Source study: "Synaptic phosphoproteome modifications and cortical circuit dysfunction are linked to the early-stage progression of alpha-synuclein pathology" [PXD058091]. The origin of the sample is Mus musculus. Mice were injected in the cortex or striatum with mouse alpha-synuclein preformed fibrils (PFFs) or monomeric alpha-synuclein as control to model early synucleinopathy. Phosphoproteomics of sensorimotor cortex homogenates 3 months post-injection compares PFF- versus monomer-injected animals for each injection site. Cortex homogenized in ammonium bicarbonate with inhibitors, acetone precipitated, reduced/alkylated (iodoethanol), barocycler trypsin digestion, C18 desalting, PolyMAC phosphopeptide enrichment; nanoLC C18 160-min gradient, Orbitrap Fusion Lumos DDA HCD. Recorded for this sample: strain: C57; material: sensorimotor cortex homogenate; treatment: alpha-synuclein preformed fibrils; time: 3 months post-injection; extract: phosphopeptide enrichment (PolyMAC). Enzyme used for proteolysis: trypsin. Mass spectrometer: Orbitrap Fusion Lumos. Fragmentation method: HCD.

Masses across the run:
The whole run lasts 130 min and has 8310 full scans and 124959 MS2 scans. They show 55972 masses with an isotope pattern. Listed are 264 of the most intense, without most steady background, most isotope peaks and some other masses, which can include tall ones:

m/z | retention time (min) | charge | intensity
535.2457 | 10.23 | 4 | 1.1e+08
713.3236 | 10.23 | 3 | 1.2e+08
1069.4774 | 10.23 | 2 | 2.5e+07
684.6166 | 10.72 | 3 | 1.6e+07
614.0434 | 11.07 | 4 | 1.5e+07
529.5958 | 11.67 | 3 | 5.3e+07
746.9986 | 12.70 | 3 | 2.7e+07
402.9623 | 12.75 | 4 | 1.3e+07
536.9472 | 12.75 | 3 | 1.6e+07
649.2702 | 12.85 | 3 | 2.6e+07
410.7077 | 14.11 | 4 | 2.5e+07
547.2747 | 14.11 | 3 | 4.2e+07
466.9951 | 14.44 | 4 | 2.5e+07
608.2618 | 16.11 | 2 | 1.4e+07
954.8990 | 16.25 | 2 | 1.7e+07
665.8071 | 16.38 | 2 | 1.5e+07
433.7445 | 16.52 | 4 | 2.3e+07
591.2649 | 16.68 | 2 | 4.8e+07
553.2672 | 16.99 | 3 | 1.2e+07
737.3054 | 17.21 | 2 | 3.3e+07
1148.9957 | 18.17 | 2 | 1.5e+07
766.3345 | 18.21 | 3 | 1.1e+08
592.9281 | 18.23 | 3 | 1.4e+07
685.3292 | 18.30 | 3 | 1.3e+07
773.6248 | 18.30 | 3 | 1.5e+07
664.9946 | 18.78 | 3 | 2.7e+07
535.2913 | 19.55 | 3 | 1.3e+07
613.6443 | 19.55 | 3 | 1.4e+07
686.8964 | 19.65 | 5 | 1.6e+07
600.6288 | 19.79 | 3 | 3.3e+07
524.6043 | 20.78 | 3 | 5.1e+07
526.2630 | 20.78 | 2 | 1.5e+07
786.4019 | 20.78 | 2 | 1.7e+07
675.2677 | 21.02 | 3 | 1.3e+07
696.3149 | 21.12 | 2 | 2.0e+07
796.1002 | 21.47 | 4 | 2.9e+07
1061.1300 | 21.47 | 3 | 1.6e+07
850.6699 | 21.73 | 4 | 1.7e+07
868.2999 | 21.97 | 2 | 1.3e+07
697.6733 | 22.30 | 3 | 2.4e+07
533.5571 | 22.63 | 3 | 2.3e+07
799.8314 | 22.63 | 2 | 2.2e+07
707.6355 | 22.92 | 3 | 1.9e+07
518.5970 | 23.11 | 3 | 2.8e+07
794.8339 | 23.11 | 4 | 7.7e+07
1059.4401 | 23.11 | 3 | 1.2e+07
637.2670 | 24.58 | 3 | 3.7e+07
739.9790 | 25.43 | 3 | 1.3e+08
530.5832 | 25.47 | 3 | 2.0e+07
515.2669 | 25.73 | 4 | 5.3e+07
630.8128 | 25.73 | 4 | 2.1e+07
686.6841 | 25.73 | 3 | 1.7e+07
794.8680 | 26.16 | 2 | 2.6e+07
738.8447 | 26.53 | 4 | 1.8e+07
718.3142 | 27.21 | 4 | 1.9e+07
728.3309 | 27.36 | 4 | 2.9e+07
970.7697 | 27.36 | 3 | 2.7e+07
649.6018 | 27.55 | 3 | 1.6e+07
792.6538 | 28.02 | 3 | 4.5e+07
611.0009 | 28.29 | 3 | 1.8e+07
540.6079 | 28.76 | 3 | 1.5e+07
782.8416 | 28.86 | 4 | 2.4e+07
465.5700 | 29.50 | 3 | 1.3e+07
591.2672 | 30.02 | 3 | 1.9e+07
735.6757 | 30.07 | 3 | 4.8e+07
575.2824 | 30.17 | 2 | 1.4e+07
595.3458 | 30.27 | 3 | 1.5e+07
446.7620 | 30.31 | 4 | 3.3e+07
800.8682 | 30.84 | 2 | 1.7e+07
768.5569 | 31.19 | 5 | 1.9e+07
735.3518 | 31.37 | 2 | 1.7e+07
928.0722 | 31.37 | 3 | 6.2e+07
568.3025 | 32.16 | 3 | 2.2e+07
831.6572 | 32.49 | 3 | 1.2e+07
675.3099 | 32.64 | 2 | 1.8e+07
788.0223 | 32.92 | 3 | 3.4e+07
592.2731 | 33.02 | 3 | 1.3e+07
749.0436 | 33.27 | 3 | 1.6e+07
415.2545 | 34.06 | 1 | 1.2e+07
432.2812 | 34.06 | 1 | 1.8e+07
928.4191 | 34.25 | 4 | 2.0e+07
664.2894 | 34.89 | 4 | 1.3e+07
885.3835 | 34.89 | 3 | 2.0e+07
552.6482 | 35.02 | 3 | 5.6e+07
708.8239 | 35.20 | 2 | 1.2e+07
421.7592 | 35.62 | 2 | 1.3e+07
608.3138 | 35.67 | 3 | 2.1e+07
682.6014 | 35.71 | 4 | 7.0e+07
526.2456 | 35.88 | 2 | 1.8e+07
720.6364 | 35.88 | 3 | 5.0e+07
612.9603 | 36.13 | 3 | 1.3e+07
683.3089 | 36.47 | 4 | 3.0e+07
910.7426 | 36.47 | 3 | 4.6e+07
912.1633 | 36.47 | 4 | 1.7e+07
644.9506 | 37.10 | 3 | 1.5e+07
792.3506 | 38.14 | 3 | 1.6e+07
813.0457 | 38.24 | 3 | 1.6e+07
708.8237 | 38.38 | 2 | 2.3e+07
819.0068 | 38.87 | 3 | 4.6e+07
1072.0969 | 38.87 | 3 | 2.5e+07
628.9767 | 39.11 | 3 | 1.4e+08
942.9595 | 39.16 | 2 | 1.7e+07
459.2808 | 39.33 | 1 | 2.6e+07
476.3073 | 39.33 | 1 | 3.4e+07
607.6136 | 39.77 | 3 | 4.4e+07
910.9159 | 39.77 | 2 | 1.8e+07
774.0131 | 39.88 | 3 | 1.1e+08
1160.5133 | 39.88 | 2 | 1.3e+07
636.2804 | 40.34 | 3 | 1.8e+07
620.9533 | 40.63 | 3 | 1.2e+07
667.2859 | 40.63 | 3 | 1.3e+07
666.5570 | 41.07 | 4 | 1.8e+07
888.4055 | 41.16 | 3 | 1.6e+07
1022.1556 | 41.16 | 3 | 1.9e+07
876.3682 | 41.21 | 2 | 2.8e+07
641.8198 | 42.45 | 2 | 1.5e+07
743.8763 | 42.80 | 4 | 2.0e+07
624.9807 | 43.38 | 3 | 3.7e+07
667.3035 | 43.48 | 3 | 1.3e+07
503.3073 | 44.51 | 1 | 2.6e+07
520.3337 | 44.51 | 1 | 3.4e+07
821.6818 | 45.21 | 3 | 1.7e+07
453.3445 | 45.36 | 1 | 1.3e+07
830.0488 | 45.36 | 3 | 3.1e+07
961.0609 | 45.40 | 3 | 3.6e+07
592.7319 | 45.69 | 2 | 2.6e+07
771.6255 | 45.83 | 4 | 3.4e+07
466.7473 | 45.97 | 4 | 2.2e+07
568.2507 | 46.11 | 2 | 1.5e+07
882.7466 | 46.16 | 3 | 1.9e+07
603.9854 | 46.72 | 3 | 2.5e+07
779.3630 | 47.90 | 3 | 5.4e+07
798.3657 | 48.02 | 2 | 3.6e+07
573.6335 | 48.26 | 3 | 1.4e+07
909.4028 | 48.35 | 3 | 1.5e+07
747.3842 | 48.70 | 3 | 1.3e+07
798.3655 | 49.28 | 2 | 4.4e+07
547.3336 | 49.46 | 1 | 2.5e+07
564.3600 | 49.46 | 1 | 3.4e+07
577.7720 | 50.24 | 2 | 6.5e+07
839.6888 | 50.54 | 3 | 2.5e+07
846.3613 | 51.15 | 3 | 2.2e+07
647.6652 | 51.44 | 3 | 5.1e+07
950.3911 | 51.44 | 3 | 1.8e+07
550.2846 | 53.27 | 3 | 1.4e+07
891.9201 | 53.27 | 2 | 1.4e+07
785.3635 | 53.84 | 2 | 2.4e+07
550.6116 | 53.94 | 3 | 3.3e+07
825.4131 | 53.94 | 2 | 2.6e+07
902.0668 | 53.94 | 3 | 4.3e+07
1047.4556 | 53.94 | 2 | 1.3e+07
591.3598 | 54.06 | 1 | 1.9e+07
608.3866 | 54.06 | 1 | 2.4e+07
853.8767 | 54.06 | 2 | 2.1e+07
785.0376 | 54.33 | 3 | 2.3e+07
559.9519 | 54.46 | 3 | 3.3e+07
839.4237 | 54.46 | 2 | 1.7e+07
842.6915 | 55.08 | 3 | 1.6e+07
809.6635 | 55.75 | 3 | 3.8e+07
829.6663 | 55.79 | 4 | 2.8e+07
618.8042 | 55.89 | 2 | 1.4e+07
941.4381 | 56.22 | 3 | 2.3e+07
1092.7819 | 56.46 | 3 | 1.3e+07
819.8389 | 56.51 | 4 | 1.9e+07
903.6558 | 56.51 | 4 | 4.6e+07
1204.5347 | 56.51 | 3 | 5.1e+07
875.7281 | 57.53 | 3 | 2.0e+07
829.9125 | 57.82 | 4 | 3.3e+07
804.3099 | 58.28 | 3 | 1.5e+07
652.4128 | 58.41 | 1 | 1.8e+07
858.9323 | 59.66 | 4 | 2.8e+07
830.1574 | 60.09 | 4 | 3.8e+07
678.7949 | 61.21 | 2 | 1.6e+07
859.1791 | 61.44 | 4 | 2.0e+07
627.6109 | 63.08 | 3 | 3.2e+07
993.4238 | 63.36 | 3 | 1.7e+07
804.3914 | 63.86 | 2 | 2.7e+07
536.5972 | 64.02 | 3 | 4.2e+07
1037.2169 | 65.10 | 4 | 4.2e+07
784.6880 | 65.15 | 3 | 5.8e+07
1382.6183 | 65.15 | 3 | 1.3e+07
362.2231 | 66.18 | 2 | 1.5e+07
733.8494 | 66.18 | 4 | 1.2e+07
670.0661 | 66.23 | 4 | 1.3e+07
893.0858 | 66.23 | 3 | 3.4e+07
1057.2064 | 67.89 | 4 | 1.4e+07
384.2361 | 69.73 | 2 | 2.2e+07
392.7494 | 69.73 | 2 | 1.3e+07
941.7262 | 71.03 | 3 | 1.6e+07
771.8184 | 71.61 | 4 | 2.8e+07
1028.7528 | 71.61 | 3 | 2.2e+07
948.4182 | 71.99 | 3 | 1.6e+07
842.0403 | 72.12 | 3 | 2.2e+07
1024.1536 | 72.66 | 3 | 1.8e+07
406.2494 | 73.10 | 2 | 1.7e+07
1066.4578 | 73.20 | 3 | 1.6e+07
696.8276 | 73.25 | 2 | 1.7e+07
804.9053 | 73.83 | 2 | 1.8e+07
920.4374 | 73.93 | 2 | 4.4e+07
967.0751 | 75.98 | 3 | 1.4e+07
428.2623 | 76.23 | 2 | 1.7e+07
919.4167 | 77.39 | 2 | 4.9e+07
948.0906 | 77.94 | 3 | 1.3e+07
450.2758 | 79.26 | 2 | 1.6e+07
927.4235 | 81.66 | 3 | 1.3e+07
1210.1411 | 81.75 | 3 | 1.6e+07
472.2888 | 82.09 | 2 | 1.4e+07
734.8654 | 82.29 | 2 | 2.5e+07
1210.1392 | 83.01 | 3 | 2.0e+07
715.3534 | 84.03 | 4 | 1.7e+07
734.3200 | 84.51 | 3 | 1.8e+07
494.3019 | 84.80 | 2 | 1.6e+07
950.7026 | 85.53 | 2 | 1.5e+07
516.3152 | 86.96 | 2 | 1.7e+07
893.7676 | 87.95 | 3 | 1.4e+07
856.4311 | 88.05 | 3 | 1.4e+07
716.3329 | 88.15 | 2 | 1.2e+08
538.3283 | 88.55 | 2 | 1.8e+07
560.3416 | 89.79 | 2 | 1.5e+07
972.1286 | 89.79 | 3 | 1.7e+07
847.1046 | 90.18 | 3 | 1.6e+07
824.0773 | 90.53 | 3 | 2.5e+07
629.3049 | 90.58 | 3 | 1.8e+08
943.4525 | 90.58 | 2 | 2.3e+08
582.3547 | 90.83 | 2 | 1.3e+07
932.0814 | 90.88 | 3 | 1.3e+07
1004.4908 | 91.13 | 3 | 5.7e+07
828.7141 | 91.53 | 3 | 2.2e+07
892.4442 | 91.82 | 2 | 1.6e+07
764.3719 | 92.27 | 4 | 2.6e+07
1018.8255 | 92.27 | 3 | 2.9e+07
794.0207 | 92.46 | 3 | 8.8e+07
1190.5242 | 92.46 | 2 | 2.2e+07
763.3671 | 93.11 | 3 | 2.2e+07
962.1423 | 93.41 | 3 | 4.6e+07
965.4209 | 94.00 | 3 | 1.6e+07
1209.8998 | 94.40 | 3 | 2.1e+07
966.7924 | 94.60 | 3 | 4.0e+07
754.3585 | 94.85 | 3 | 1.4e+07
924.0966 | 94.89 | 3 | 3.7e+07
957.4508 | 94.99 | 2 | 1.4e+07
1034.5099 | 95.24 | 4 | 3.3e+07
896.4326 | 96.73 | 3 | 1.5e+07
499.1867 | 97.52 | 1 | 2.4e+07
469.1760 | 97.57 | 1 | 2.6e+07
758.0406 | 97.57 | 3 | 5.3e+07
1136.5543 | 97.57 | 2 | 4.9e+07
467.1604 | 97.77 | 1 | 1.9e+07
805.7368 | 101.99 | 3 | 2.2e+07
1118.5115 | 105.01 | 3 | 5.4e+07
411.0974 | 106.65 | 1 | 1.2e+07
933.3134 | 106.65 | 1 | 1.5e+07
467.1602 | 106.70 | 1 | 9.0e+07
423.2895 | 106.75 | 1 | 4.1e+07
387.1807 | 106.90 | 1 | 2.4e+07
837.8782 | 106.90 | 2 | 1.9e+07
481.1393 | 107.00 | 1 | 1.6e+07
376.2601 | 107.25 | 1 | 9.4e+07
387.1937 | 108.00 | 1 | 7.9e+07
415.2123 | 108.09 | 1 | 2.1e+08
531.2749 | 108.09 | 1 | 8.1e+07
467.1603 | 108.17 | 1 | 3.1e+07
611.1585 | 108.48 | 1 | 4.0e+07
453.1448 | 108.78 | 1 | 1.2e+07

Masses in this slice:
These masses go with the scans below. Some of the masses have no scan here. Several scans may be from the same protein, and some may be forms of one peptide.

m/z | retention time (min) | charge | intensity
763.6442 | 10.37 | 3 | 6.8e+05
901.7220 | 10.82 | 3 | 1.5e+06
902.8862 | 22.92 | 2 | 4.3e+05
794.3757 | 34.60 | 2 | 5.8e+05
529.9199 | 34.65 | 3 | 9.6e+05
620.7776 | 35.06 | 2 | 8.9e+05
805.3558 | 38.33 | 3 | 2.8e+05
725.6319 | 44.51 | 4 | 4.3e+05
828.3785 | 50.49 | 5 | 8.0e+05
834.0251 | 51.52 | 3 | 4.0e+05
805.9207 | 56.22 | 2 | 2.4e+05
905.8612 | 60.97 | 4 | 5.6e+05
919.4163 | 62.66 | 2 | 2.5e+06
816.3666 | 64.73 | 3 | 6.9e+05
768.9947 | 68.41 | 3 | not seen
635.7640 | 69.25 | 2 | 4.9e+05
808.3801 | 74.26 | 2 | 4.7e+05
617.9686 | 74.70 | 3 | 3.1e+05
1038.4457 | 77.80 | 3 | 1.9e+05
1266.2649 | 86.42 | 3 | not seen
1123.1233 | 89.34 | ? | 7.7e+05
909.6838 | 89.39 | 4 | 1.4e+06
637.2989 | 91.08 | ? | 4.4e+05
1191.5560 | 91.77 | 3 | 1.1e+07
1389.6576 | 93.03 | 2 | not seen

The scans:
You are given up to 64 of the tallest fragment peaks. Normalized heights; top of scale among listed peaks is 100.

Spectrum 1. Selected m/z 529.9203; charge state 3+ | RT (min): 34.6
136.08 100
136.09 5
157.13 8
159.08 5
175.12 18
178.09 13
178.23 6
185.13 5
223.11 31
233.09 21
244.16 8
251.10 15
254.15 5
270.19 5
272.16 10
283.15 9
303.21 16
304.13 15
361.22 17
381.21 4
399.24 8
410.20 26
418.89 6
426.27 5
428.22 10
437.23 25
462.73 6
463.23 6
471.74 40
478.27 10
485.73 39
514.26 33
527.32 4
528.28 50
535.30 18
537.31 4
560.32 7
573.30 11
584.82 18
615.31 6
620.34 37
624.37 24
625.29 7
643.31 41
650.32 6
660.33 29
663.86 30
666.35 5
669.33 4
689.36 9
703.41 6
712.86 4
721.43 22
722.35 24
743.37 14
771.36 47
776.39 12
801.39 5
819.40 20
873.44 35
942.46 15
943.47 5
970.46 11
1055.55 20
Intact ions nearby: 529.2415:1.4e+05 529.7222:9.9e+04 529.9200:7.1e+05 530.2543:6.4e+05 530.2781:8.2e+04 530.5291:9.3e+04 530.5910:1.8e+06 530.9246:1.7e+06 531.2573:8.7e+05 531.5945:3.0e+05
Assigned peaks:
  175.12 y1
  303.21 y2
  560.32 y4
  689.36 y5
  776.39 y6
  873.44 y7
  437.23 y7^2
  669.33 y11^2
  251.10 b2
  428.22 y7-H2O^2
  942.46 y8-H3PO4
  471.74 y8-H3PO4^2
  1055.55 y9-H3PO4
  528.28 y9-H3PO4^2
  584.82 y10-H3PO4^2
  625.29 y10-NH3^2
  620.34 y11-H3PO4^2
  663.86 y12-H3PO4^2
  233.09 b2-H2O
  304.13 b3-H2O
  223.11 a2
  157.13 AL-CO internal
  159.08 SA internal
  185.13 AL internal
  254.15 SAL-H2O internal
  272.16 SAL internal
  136.08 Y immonium
Proposed peptides:
#1 YSALLS[Phospho]PSEQEKR (confidence 99%)

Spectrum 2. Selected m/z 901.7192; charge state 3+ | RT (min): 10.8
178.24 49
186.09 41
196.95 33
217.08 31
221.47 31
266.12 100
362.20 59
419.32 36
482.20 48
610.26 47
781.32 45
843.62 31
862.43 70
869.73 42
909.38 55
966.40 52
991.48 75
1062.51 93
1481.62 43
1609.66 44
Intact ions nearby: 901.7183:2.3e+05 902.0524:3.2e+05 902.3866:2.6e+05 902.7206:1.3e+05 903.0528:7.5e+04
Assigned peaks:
  362.20 y4
  862.43 y9
  991.48 y10
  1062.51 y11
  1609.66 y16
  266.12 b2
  482.20 b4
  610.26 b5
  781.32 b7
  909.38 b8
  966.40 b9
  186.09 QG internal
  217.08 SE internal
Proposed peptides:
#1 HQSEQGNQGQESDSEAEGEDKAAGSK (confidence 90%)

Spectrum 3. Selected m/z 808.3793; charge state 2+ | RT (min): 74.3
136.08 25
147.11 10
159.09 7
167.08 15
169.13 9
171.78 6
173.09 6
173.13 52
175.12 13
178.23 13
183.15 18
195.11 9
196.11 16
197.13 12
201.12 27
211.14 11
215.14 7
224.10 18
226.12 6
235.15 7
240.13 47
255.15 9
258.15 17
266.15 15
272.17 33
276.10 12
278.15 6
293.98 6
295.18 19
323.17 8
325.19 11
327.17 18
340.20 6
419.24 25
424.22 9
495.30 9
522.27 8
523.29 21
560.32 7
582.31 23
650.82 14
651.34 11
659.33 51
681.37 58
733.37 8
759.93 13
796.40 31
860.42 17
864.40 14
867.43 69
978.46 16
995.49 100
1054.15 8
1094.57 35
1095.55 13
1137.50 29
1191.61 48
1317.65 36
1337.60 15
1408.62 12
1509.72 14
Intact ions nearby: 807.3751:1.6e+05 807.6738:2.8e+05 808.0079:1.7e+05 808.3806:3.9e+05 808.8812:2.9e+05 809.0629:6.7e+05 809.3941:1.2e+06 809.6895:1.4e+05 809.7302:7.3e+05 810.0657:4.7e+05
Assigned peaks:
  175.12 y1
  272.17 y2
  419.24 y3
  582.31 y4
  681.37 y5
  796.40 y6
  867.43 y7
  995.49 y8
  1094.57 y9
  1191.61 y10
  201.12 b2
  258.15 b3
  255.15 y2-NH3
  978.46 y8-NH3
  1317.65 y12-H3PO4
  659.33 y12-H3PO4^2
  240.13 b3-H2O
  327.17 b4-H3PO4
  424.22 b5-H3PO4
  523.29 b6-H3PO4
  651.34 b7-H3PO4
  173.13 a2
  169.13 PV-CO internal
  197.13 PV internal
  325.19 PVQ internal
  136.08 Y immonium
Proposed peptides:
#1 SLGS[Phospho]PVQADVYFPR (confidence 99%)

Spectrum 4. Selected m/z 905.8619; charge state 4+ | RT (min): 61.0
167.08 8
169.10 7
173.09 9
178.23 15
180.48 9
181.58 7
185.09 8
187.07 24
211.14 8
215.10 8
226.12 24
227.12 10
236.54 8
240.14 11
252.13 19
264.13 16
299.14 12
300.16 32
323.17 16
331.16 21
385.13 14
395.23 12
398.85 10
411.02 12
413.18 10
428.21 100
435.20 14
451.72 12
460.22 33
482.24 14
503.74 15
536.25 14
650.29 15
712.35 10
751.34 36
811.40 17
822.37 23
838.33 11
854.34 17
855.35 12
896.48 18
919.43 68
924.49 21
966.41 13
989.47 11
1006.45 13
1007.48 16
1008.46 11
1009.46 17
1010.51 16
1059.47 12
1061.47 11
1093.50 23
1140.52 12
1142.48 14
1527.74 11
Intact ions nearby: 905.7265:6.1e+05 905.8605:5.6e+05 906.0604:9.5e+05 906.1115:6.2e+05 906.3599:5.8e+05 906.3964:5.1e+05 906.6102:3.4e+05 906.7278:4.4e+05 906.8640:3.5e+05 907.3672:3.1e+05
Assigned peaks:
  435.20 y4
  536.25 y5
  650.29 y6
  751.34 y7
  822.37 y8
  919.43 y9
  460.22 y9^2
  1006.45 y10
  503.74 y10^2
  1093.50 y11
  187.07 b2
  300.16 b3
  395.23 b4-H2O
Proposed peptides:
#1 EGILADC[Carbamidomethyl]EKETC[Carbamidomethyl]S[Phospho]PVS[Phospho]EGEEFSSPATNTC[Carbamidomethyl]GAK (confidence 50%)
#2 EGILADC[Carbamidomethyl]EKET[Phospho]C[Carbamidomethyl]S[Phospho]PVSEGEEFSSPATNTC[Carbamidomethyl]GAK (confidence 35%)
#3 EGILADC[Carbamidomethyl]EKET[Phospho]C[Carbamidomethyl]SPVS[Phospho]EGEEFSSPATNTC[Carbamidomethyl]GAK (confidence 5%)
Positional isomers that this scan does not fully resolve.

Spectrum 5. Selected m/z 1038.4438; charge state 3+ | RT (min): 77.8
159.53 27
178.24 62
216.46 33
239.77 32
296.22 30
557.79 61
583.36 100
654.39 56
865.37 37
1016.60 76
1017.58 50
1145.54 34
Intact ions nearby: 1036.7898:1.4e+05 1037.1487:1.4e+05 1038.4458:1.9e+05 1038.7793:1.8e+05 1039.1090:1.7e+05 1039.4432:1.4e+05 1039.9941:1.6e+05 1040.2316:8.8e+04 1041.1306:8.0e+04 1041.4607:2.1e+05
Assigned peaks:
  583.36 y5
  654.39 y6
  557.79 y10^2
  1016.60 y10-H3PO4
Proposed peptides:
#1 EMAPQSQPQEELEM[Oxidation]GS[Phospho]MPS[Phospho]PVAPLPTR (confidence 25%)
#2 EM[Oxidation]APQS[Phospho]QPQEELEMGSMPS[Phospho]PVAPLPTR (confidence 10%)
#3 EMAPQSQPQEELEMGS[Phospho]M[Oxidation]PS[Phospho]PVAPLPTR (confidence 10%)
#4 EM[Oxidation]APQSQPQEELEMGS[Phospho]MPS[Phospho]PVAPLPTR (confidence 10%)
Positional isomers that this scan does not fully resolve.

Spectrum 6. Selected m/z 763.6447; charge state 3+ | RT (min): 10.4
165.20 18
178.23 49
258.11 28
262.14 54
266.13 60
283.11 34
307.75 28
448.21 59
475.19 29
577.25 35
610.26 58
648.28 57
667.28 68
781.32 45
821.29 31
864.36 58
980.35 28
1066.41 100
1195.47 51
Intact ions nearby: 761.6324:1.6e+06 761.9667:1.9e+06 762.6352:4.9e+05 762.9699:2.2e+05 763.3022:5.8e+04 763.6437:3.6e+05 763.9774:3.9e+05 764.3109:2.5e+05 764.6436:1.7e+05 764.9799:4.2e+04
Against scan 2, the neutral mass is about 414.22 Da lighter. Shared peaks include scan 2's b2 and b5. Shifted by that mass: that scan's y9 to 448.21 (y4 here), y10 to 577.25 (y5 here), y11 to 648.28 (y6 here).
Assigned peaks:
  262.14 y2
  448.21 y4
  577.25 y5
  648.28 y6
  864.36 y8
  1066.41 y10
  1195.47 y11
  266.13 b2
  610.26 b5
  667.28 b6
  475.19 b9-NH3^2
  258.11 EQ internal
Proposed peptides:
#1 HQSEQGNQGQESDSEAEGEDK (confidence 99%)

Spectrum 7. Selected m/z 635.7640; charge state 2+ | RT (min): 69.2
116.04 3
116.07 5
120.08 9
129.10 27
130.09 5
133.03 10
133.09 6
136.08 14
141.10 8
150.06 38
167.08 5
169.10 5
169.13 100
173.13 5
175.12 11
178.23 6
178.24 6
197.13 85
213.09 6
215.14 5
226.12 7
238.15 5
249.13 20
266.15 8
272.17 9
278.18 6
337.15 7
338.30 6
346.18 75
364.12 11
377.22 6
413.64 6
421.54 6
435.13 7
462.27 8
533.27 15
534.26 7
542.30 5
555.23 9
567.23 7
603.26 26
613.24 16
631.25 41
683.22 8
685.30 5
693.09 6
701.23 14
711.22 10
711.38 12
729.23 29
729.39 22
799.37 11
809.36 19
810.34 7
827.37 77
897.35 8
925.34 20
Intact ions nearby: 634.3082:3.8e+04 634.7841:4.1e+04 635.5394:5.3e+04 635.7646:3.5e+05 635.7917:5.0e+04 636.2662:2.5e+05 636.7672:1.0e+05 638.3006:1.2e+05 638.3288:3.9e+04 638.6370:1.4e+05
Assigned peaks:
  150.06 y1
  249.13 y2
  346.18 y3
  542.30 y5
  729.23 b6
  925.34 b8
  167.08 b2-H3PO4
  435.13 b4-H3PO4
  631.25 b6-H3PO4
  711.22 b6-H2O
  827.37 b8-H3PO4
  701.23 a6
  897.35 a8
  364.12 S[Phospho]PV internal
Proposed peptides:
#1 S[Phospho]PTS[Phospho]PVPVPVM (confidence 80%)
#2 S[Phospho]PT[Phospho]SPVPVPVM (confidence 15%)
Positional isomers that this scan does not fully resolve.

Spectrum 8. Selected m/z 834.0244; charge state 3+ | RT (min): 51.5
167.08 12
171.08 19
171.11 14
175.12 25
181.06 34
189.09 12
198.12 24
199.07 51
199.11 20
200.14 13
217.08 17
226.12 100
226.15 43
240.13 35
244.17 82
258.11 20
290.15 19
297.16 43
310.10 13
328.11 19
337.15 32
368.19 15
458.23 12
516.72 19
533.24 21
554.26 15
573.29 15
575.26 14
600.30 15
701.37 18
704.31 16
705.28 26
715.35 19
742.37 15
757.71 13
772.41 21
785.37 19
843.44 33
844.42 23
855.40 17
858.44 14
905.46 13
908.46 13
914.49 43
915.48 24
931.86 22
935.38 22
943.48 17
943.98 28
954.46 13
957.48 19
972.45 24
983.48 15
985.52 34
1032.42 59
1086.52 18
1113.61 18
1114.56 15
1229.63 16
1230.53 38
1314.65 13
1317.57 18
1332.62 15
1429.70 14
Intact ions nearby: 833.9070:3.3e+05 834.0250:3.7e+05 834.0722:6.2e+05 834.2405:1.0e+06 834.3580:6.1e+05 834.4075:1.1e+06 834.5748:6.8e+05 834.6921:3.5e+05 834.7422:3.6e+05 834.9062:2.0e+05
Assigned peaks:
  175.12 y1
  290.15 y2
  533.24 y4
  705.28 y6
  935.38 y8
  1032.42 y9
  516.72 y9^2
  1230.53 y11
  1317.57 y12
  199.07 b2-NH3
  972.45 b9-H3PO4
Proposed peptides:
#1 QSYGES[Phospho]PQLLSPTPTEGDQDDR (confidence 75%)
#2 QS[Phospho]YGESPQLLSPTPTEGDQDDR (confidence 5%)
#3 QSYGESPQLLS[Phospho]PTPTEGDQDDR (confidence 5%)
Positional isomers that this scan does not fully resolve.

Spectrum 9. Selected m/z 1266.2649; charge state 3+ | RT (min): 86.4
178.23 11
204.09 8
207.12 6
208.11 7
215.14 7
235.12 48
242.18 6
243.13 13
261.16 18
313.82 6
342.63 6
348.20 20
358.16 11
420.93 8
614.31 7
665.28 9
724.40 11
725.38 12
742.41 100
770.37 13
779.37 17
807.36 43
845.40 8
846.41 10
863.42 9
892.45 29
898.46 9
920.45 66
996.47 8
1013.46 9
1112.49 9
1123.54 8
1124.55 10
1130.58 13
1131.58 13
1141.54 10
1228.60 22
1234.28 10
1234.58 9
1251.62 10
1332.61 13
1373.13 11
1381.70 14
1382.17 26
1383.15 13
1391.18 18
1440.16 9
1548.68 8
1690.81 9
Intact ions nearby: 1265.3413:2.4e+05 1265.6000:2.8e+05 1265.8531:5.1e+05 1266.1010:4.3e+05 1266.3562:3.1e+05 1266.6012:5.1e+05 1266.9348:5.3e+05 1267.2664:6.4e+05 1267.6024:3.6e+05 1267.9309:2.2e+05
Assigned peaks:
  261.16 y2
  742.41 y7
  243.13 b2
  358.16 b3
  807.36 b7
  920.45 b8
  1130.58 b10
  845.40 b15^2
  724.40 y7-H2O
  725.38 y7-NH3
  898.46 y9-H3PO4
  779.37 b14-NH3^2
  215.14 a2
  892.45 a8
  207.12 PH-CO internal
  235.12 PH internal
  242.18 LK internal
  348.20 PHI internal
  1131.58 b10 isotope
Proposed peptides:
#1 IEDSQPHIPLIDDTDLEEDAALKQNSS[Phospho]PPSSLNK (confidence 80%)
#2 IEDSQPHIPLIDDTDLEEDAALKQNS[Phospho]SPPSSLNK (confidence 10%)
Positional isomers that this scan does not fully resolve.

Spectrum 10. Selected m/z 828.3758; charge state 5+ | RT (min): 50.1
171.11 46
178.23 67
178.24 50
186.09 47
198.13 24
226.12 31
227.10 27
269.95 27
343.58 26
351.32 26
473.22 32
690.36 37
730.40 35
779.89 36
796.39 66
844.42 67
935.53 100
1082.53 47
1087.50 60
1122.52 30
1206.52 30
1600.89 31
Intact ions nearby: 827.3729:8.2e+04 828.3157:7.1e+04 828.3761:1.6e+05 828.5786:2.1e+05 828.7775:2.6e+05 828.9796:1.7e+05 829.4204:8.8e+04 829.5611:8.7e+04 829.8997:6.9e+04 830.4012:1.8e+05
Assigned peaks: none made
Proposed peptides: no confident match

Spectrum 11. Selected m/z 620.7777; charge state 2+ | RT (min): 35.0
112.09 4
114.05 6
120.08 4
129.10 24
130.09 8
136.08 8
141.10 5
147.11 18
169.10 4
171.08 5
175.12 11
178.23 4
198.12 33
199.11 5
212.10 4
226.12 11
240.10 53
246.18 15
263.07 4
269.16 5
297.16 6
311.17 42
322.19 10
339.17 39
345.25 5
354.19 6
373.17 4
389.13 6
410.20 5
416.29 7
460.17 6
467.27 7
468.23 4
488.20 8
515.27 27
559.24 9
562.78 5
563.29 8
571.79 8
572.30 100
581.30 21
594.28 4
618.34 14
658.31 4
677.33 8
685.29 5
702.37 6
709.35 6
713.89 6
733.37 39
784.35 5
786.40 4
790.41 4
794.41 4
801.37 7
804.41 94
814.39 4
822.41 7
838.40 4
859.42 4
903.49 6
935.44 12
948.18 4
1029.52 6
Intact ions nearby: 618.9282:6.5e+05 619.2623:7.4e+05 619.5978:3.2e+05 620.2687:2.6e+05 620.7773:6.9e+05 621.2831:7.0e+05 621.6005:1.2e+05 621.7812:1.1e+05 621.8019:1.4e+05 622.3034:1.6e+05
Assigned peaks:
  147.11 y1
  246.18 y2
  345.25 y3
  416.29 y4
  618.34 y6
  733.37 y7
  804.41 y8
  114.05 b1
  171.08 b2
  129.10 y1-H2O
  130.09 y1-NH3
  786.40 y8-H2O
  1029.52 y11-H3PO4
  515.27 y11-H3PO4^2
  240.10 b3-H3PO4
  339.17 b4-H3PO4
  410.20 b5-H3PO4
  571.79 prec-H3PO4^2
  373.17 VADS internal
  389.13 ADSD internal
Proposed peptides:
#1 [Acetyl]-AGS[Phospho]VADSDAVVK (confidence 99%)

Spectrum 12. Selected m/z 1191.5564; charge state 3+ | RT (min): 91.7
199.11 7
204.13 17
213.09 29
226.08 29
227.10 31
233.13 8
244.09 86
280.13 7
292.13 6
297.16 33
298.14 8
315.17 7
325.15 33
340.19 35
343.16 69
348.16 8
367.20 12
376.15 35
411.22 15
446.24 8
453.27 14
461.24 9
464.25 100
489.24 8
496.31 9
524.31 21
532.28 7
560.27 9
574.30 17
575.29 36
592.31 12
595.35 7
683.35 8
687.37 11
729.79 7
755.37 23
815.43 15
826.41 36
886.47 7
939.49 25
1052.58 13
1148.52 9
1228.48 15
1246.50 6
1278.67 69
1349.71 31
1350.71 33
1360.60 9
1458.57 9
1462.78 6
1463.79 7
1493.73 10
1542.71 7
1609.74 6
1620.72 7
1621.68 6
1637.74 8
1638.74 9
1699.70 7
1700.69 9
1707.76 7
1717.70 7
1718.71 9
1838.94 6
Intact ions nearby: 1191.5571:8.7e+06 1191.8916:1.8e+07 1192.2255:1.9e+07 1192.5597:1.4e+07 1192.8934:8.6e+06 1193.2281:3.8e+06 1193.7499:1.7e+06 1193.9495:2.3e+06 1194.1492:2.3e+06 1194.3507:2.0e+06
Assigned peaks:
  204.13 y2
  367.20 y3
  464.25 y4
  592.31 y5
  755.37 y6
  826.41 y7
  939.49 y8
  1052.58 y9
  1278.67 y11
  1349.71 y12
  1462.78 y13
  244.09 b2
  343.16 b3
  446.24 y4-H2O
  575.29 y5-NH3
  226.08 b2-H2O
  325.15 b3-H2O
  1637.74 b15-H3PO4
  1717.70 b15-H2O
  315.17 a3
  199.11 TP internal
  213.09 PD internal
  227.10 PE internal
  280.13 APE-H2O internal
  292.13 YQ internal
  298.14 APE internal
  340.19 PEI internal
  376.15 PDY internal
  411.22 IAPE internal
  453.27 PEII internal
  489.24 PDYI internal
  524.31 PEIIA internal
  560.27 PDYIA internal
  687.37 PEIIAY internal
  1350.71 y12 isotope
  1463.79 y13 isotope
  1638.74 b15-H3PO4 isotope
  1718.71 b15-H2O isotope
Proposed peptides:
#1 ENVFPGS[Phospho]TTRTFC[Carbamidomethyl]GTPDYIAPEIIAYQPYGK (confidence 30%)
#2 ENVFPGSTTRTFC[Carbamidomethyl]GT[Phospho]PDYIAPEIIAYQPYGK (confidence 20%)
#3 ENVFPGST[Phospho]TRTFC[Carbamidomethyl]GTPDYIAPEIIAYQPYGK (confidence 15%)
#4 ENVFPGSTT[Phospho]RTFC[Carbamidomethyl]GTPDYIAPEIIAYQPYGK (confidence 10%)
Positional isomers that this scan does not fully resolve.

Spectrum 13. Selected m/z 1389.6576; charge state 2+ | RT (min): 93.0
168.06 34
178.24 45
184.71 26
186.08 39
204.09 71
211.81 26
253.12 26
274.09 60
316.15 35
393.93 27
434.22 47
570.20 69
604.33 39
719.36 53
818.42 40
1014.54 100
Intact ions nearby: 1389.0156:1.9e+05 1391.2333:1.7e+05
Assigned peaks:
  434.22 y4
  604.33 y6
  719.36 y7
  818.42 y8
  1014.54 y10
Proposed peptides:
#1 SLEPC[Carbamidomethyl]DNTPIIDNIT[Phospho]PVVDGISAEK selected as M+1 (confidence 40%)
#2 S[Phospho]LEPC[Carbamidomethyl]DNTPIIDNITPVVDGISAEK selected as M+1 (confidence 10%)
#3 SLEPC[Carbamidomethyl]DNT[Phospho]PIIDNITPVVDGISAEK selected as M+1 (confidence 5%)
Positional isomers that this scan does not fully resolve.

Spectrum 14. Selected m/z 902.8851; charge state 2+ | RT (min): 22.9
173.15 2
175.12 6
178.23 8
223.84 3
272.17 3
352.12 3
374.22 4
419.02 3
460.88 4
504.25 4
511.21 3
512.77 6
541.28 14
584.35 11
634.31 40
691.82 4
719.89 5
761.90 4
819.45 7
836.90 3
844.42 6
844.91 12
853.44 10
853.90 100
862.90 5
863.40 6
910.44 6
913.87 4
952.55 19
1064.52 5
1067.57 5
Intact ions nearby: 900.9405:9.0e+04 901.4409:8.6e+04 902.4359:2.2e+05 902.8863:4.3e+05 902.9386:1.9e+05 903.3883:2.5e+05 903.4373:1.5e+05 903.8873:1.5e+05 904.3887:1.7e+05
Assigned peaks: none made
Proposed peptides: not identified

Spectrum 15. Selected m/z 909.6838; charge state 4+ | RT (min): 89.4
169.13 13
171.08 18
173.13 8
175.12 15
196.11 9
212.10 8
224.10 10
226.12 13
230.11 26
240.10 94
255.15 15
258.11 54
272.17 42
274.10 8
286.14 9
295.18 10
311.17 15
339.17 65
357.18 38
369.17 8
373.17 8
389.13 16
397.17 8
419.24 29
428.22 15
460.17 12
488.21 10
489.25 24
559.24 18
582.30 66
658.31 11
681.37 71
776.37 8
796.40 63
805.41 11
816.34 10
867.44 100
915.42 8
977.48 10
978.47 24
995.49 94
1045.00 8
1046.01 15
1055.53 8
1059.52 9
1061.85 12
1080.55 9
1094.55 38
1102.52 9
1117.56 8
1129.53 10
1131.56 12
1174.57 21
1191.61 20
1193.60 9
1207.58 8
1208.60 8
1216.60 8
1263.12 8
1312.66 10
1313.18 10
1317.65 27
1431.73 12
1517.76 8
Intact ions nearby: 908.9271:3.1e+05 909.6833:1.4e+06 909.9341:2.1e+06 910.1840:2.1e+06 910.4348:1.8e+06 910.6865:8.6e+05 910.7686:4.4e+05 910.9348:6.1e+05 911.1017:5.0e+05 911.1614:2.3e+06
Compared with scan 3, this peptide measures about 2019.96 Da heavier. Recurring here: scan 3's y2, y3, y4, y5, y6, y7, y8 and y10.
Assigned peaks:
  175.12 y1
  272.17 y2
  419.24 y3
  582.30 y4
  681.37 y5
  796.40 y6
  867.44 y7
  995.49 y8
  1191.61 y10
  171.08 b2
  258.11 b3
  357.18 b4
  428.22 b5
  816.34 b9
  255.15 y2-NH3
  977.48 y8-H2O
  978.47 y8-NH3
  489.25 y8-H2O^2
  1317.65 y12-H3PO4
  240.10 b3-H2O
  339.17 b4-H2O
  1102.52 b22-NH3^2
  230.11 a3
  274.10 ADS internal
  286.14 VAD internal
  373.17 SVAD internal
  389.13 ADSD internal
Proposed peptides:
#1 [Acetyl]-AGSVADSDAVVKLDDGHLNNSLGS[Phospho]PVQADVYFPR (confidence 90%)
#2 [Acetyl]-AGSVADSDAVVKLDDGHLNNS[Phospho]LGSPVQADVYFPR (confidence 10%)
Positional isomers that this scan does not fully resolve.

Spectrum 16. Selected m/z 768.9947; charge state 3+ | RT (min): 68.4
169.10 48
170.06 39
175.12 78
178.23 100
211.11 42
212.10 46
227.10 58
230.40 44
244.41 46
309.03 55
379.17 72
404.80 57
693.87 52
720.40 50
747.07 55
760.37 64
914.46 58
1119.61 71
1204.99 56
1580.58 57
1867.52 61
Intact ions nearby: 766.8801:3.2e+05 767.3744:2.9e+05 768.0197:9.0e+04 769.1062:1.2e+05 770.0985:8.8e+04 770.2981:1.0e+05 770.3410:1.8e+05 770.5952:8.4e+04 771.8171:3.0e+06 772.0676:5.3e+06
Assigned peaks: none made
Proposed peptides: unassigned

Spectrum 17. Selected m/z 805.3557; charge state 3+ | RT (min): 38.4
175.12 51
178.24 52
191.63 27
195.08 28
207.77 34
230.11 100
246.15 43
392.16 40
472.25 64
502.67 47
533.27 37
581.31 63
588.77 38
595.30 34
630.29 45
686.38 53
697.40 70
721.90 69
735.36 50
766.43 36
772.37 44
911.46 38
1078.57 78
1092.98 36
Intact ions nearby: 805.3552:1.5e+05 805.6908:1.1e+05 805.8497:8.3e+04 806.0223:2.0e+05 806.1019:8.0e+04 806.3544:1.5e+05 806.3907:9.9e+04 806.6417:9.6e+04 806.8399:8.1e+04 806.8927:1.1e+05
Assigned peaks:
  175.12 y1
  246.15 y2
  472.25 y4
  697.40 y6
  588.77 y10^2
  1092.98 y19^2
  230.11 b2
  766.43 y7-H3PO4
  1078.57 y10-H3PO4
  630.29 y11-H3PO4^2
  735.36 y13-H3PO4^2
Proposed peptides:
#1 TQESC[Carbamidomethyl]GIAPLT[Phospho]PSQS[Phospho]PKPEAR (confidence 85%)

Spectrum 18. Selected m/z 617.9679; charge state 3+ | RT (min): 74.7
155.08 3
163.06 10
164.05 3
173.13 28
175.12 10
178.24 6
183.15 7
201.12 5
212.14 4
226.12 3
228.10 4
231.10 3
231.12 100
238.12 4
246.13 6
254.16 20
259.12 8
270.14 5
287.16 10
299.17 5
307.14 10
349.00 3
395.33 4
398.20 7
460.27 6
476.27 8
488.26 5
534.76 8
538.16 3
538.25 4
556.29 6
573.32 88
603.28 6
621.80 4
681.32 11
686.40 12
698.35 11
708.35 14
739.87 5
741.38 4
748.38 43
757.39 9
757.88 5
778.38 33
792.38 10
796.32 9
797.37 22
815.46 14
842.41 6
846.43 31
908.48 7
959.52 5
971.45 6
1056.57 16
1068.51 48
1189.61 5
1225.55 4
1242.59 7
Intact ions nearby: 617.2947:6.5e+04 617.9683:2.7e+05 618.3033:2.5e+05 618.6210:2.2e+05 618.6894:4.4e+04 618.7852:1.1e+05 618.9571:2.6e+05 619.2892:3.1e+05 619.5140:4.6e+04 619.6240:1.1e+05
Assigned peaks:
  175.12 y1
  476.27 y4
  573.32 y5
  287.16 y5^2
  686.40 y6
  846.43 y7
  959.52 y8
  1056.57 y9
  796.32 b7
  556.29 y5-NH3
  228.10 b3-H3PO4
  698.35 b7-H3PO4
  398.20 b8-H3PO4^2
  908.48 b9-H3PO4
  1068.51 b10-H3PO4
  534.76 b10-H3PO4^2
Proposed peptides:
#1 S[Phospho]ASVNKEPIC[Carbamidomethyl]LPGIMR (confidence 65%)
#2 SAS[Phospho]VNKEPIC[Carbamidomethyl]LPGIMR (confidence 30%)
Positional isomers that this scan does not fully resolve.

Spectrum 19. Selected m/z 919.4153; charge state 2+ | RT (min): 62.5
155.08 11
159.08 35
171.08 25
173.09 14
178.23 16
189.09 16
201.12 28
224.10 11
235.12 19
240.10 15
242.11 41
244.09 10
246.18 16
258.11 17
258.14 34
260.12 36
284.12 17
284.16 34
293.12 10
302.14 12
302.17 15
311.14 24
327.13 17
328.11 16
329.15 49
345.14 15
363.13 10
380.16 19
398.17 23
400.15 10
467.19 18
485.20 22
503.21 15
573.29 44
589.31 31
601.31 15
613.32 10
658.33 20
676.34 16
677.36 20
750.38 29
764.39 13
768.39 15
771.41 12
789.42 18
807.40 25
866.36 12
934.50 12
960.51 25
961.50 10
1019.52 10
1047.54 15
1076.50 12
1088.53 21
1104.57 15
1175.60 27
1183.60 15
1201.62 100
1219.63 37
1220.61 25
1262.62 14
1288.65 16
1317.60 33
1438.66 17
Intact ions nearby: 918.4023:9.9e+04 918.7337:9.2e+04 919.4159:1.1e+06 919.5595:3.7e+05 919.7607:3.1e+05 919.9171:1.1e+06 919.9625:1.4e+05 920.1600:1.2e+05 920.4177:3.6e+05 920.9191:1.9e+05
Assigned peaks:
  400.15 y3
  866.36 y7
  1076.50 y9
  1317.60 y12
  159.08 b2
  260.12 b3
  201.12 y2-H3PO4
  302.17 y3-H3PO4
  768.39 y7-H3PO4
  1219.63 y12-H3PO4
  242.11 b3-H2O
  329.15 b4-H2O
  503.21 b6-H2O
  589.31 PGSPIH internal
  677.36 PIHSLE internal
Proposed peptides:
#1 SATSSSPGSPIHSLETS[Phospho]L (confidence 60%)
#2 SATSSSPGSPIHSLET[Phospho]SL (confidence 15%)
#3 SATSSSPGSPLHSLET[Phospho]SL (confidence 15%)

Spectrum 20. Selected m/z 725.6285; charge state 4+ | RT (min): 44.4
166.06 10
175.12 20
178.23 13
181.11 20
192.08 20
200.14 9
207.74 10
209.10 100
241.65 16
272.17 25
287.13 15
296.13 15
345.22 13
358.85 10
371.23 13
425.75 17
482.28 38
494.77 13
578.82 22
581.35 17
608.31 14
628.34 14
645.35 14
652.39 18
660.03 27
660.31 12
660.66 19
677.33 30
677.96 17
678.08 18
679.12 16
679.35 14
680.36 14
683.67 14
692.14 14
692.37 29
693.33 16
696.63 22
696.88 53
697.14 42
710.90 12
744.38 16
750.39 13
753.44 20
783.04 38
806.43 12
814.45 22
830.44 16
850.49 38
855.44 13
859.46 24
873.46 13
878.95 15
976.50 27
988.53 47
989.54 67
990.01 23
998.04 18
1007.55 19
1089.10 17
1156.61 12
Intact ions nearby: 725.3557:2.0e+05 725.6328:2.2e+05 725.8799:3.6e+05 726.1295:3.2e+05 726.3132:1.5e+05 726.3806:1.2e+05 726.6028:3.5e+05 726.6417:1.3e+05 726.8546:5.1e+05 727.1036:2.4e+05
Assigned peaks:
  175.12 y1
  345.22 y3
  482.28 y4
  241.65 y4^2
  581.35 y5
  652.39 y6
  753.44 y7
  850.49 y8
  425.75 y8^2
  209.10 b2
  296.13 b3
  608.31 b6
  679.35 b7
  814.45 b15^2
  628.34 b18^3
  998.04 y19-H3PO4^2
  181.11 a2
  287.13 SAQ internal
Proposed peptides:
#1 AHSAQIAKPIRPGHYPASS[Phospho]PTAVHAVR (confidence 80%)
#2 AHSAQIAKPIRPGHYPAS[Phospho]SPTAVHAVR (confidence 15%)
Positional isomers that this scan does not fully resolve.

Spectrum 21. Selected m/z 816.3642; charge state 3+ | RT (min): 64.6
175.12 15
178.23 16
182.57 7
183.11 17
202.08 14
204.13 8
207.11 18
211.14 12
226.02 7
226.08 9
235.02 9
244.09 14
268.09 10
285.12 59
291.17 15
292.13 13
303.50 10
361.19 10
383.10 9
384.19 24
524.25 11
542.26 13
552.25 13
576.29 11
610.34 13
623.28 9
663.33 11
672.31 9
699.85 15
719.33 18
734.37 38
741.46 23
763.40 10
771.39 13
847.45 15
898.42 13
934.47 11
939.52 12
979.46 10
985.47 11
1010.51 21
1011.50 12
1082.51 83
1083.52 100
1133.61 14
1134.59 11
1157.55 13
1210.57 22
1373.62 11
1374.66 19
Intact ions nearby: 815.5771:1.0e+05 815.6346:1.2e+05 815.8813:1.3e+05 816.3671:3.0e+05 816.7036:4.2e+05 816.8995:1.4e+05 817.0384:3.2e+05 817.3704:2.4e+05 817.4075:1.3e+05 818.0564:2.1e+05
Assigned peaks:
  175.12 y1
  610.34 y5
  898.42 y7
  985.47 y8
  1082.51 y9
  1210.57 y10
  1373.62 y11
  202.08 b2
  383.10 b3
  361.19 y6-NH3^2
  285.12 b3-H3PO4
  384.19 b4-H3PO4
  542.26 b6-H3PO4
  1083.52 y9 isotope
Proposed peptides:
#1 SNT[Phospho]VASFSSLYQPSC[Carbamidomethyl]QGQLHR (confidence 35%)
#2 S[Phospho]NTVASFSSLYQPSC[Carbamidomethyl]QGQLHR (confidence 20%)
#3 SNTVAS[Phospho]FSSLYQPSC[Carbamidomethyl]QGQLHR (confidence 15%)
#4 SNTVASFSS[Phospho]LYQPSC[Carbamidomethyl]QGQLHR (confidence 10%)
Positional isomers that this scan does not fully resolve.

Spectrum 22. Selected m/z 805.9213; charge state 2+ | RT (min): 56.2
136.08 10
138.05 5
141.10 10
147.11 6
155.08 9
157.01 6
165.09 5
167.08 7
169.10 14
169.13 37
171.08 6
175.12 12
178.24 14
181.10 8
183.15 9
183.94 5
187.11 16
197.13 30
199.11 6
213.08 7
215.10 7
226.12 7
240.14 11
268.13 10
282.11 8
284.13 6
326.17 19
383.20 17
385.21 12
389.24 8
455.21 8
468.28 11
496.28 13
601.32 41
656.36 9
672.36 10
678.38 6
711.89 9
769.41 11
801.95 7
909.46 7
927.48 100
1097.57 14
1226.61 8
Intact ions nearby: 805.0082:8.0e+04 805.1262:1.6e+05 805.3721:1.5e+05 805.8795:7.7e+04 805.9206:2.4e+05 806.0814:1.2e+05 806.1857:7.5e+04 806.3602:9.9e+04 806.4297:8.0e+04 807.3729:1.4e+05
Assigned peaks:
  147.11 y1
  389.24 y3
  601.32 y5
  672.36 y6
  927.48 y9
  1097.57 y11
  1226.61 y12
  711.89 y14^2
  385.21 b4
  909.46 y9-H2O
  171.08 b2-H2O
  268.13 b3-H2O
  284.13 APD internal
  326.17 PVE internal
  383.20 PVEG internal
  455.21 PDLE internal
  496.28 PVEGL internal
Proposed peptides:
#1 TSPVEGLPGTAPDLEK (confidence 99%)

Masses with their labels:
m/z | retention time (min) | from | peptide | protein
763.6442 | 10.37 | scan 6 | HQSEQGNQGQESDSEAEGEDK | Sparcl1
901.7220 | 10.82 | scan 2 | HQSEQGNQGQESDSEAEGEDKAAGSK | Sparcl1
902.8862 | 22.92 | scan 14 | no label | -
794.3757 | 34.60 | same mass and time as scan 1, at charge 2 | YSALLS[Phospho]PSEQEKR | Acap2
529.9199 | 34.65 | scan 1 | YSALLS[Phospho]PSEQEKR | Acap2
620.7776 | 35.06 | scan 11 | [Acetyl]-AGS[Phospho]VADSDAVVK | Lgalsl
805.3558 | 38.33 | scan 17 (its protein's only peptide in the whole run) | TQESC[Carbamidomethyl]GIAPLT[Phospho]PSQS[Phospho]PKPEAR | Hspa12b (rests on one peptide)
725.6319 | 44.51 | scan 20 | AHSAQIAKPIRPGHYPASS[Phospho]PTAVHAVR (site uncertain) | Kif5c
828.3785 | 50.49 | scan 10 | no label | -
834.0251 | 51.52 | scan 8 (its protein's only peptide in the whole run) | QSYGES[Phospho]PQLLSPTPTEGDQDDR (site uncertain) | Ablim2 (or a close relative) (rests on one peptide)
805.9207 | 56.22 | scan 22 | TSPVEGLPGTAPDLEK | Atp2b2
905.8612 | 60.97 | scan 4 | EGILADC[Carbamidomethyl]EKETC[Carbamidomethyl]S[Phospho]PVS[Phospho]EGEEFSSPATNTC[Carbamidomethyl]GAK (site uncertain) | Slc7a14
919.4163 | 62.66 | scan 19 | SATSSSPGSPIHSLETS[Phospho]L (site uncertain) | Atp2b2 (or a close relative)
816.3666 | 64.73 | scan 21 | SNT[Phospho]VASFSSLYQPSC[Carbamidomethyl]QGQLHR (site uncertain) | Tsc2
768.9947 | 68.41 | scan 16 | no label | -
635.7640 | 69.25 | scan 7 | S[Phospho]PTS[Phospho]PVPVPVM (site uncertain) | Prkcg
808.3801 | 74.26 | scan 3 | SLGS[Phospho]PVQADVYFPR | Lgalsl
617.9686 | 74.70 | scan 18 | S[Phospho]ASVNKEPIC[Carbamidomethyl]LPGIMR (site uncertain) | Lmo7
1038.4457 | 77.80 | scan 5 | EMAPQSQPQEELEM[Oxidation]GS[Phospho]MPS[Phospho]PVAPLPTR (only a guess) | Kcnb1, if the peptide is right
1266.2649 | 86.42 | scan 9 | IEDSQPHIPLIDDTDLEEDAALKQNSS[Phospho]PPSSLNK (site uncertain) | Atp2b2
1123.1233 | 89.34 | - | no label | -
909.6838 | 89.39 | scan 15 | [Acetyl]-AGSVADSDAVVKLDDGHLNNSLGS[Phospho]PVQADVYFPR (site uncertain) | Lgalsl
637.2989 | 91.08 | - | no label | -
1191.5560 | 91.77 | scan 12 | ENVFPGS[Phospho]TTRTFC[Carbamidomethyl]GTPDYIAPEIIAYQPYGK (only a guess) | Prkcg, if the peptide is right
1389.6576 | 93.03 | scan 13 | SLEPC[Carbamidomethyl]DNTPIIDNIT[Phospho]PVVDGISAEK selected as M+1 (only a guess) | Kif5c, if the peptide is right

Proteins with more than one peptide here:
- Scans 2 and 6: 2 peptides of SPARC-like protein 1 (Sparcl1, P70663). These scans cover residues 259-284 of its 650 residues.
- Scans 3, 11 and 15: 3 peptides of Galectin-related protein (Lgalsl, Q8VED9). These scans cover residues 2-35 of its 172 residues.
- Scans 9, 19 and 22: 3 peptides of Plasma membrane calcium-transporting ATPase 2 (Atp2b2, Q9R0K7). These scans cover residues 62-77, 1130-1163 and 1181-1198 of its 1198 residues. 1 of the peptides could also come from a close relative.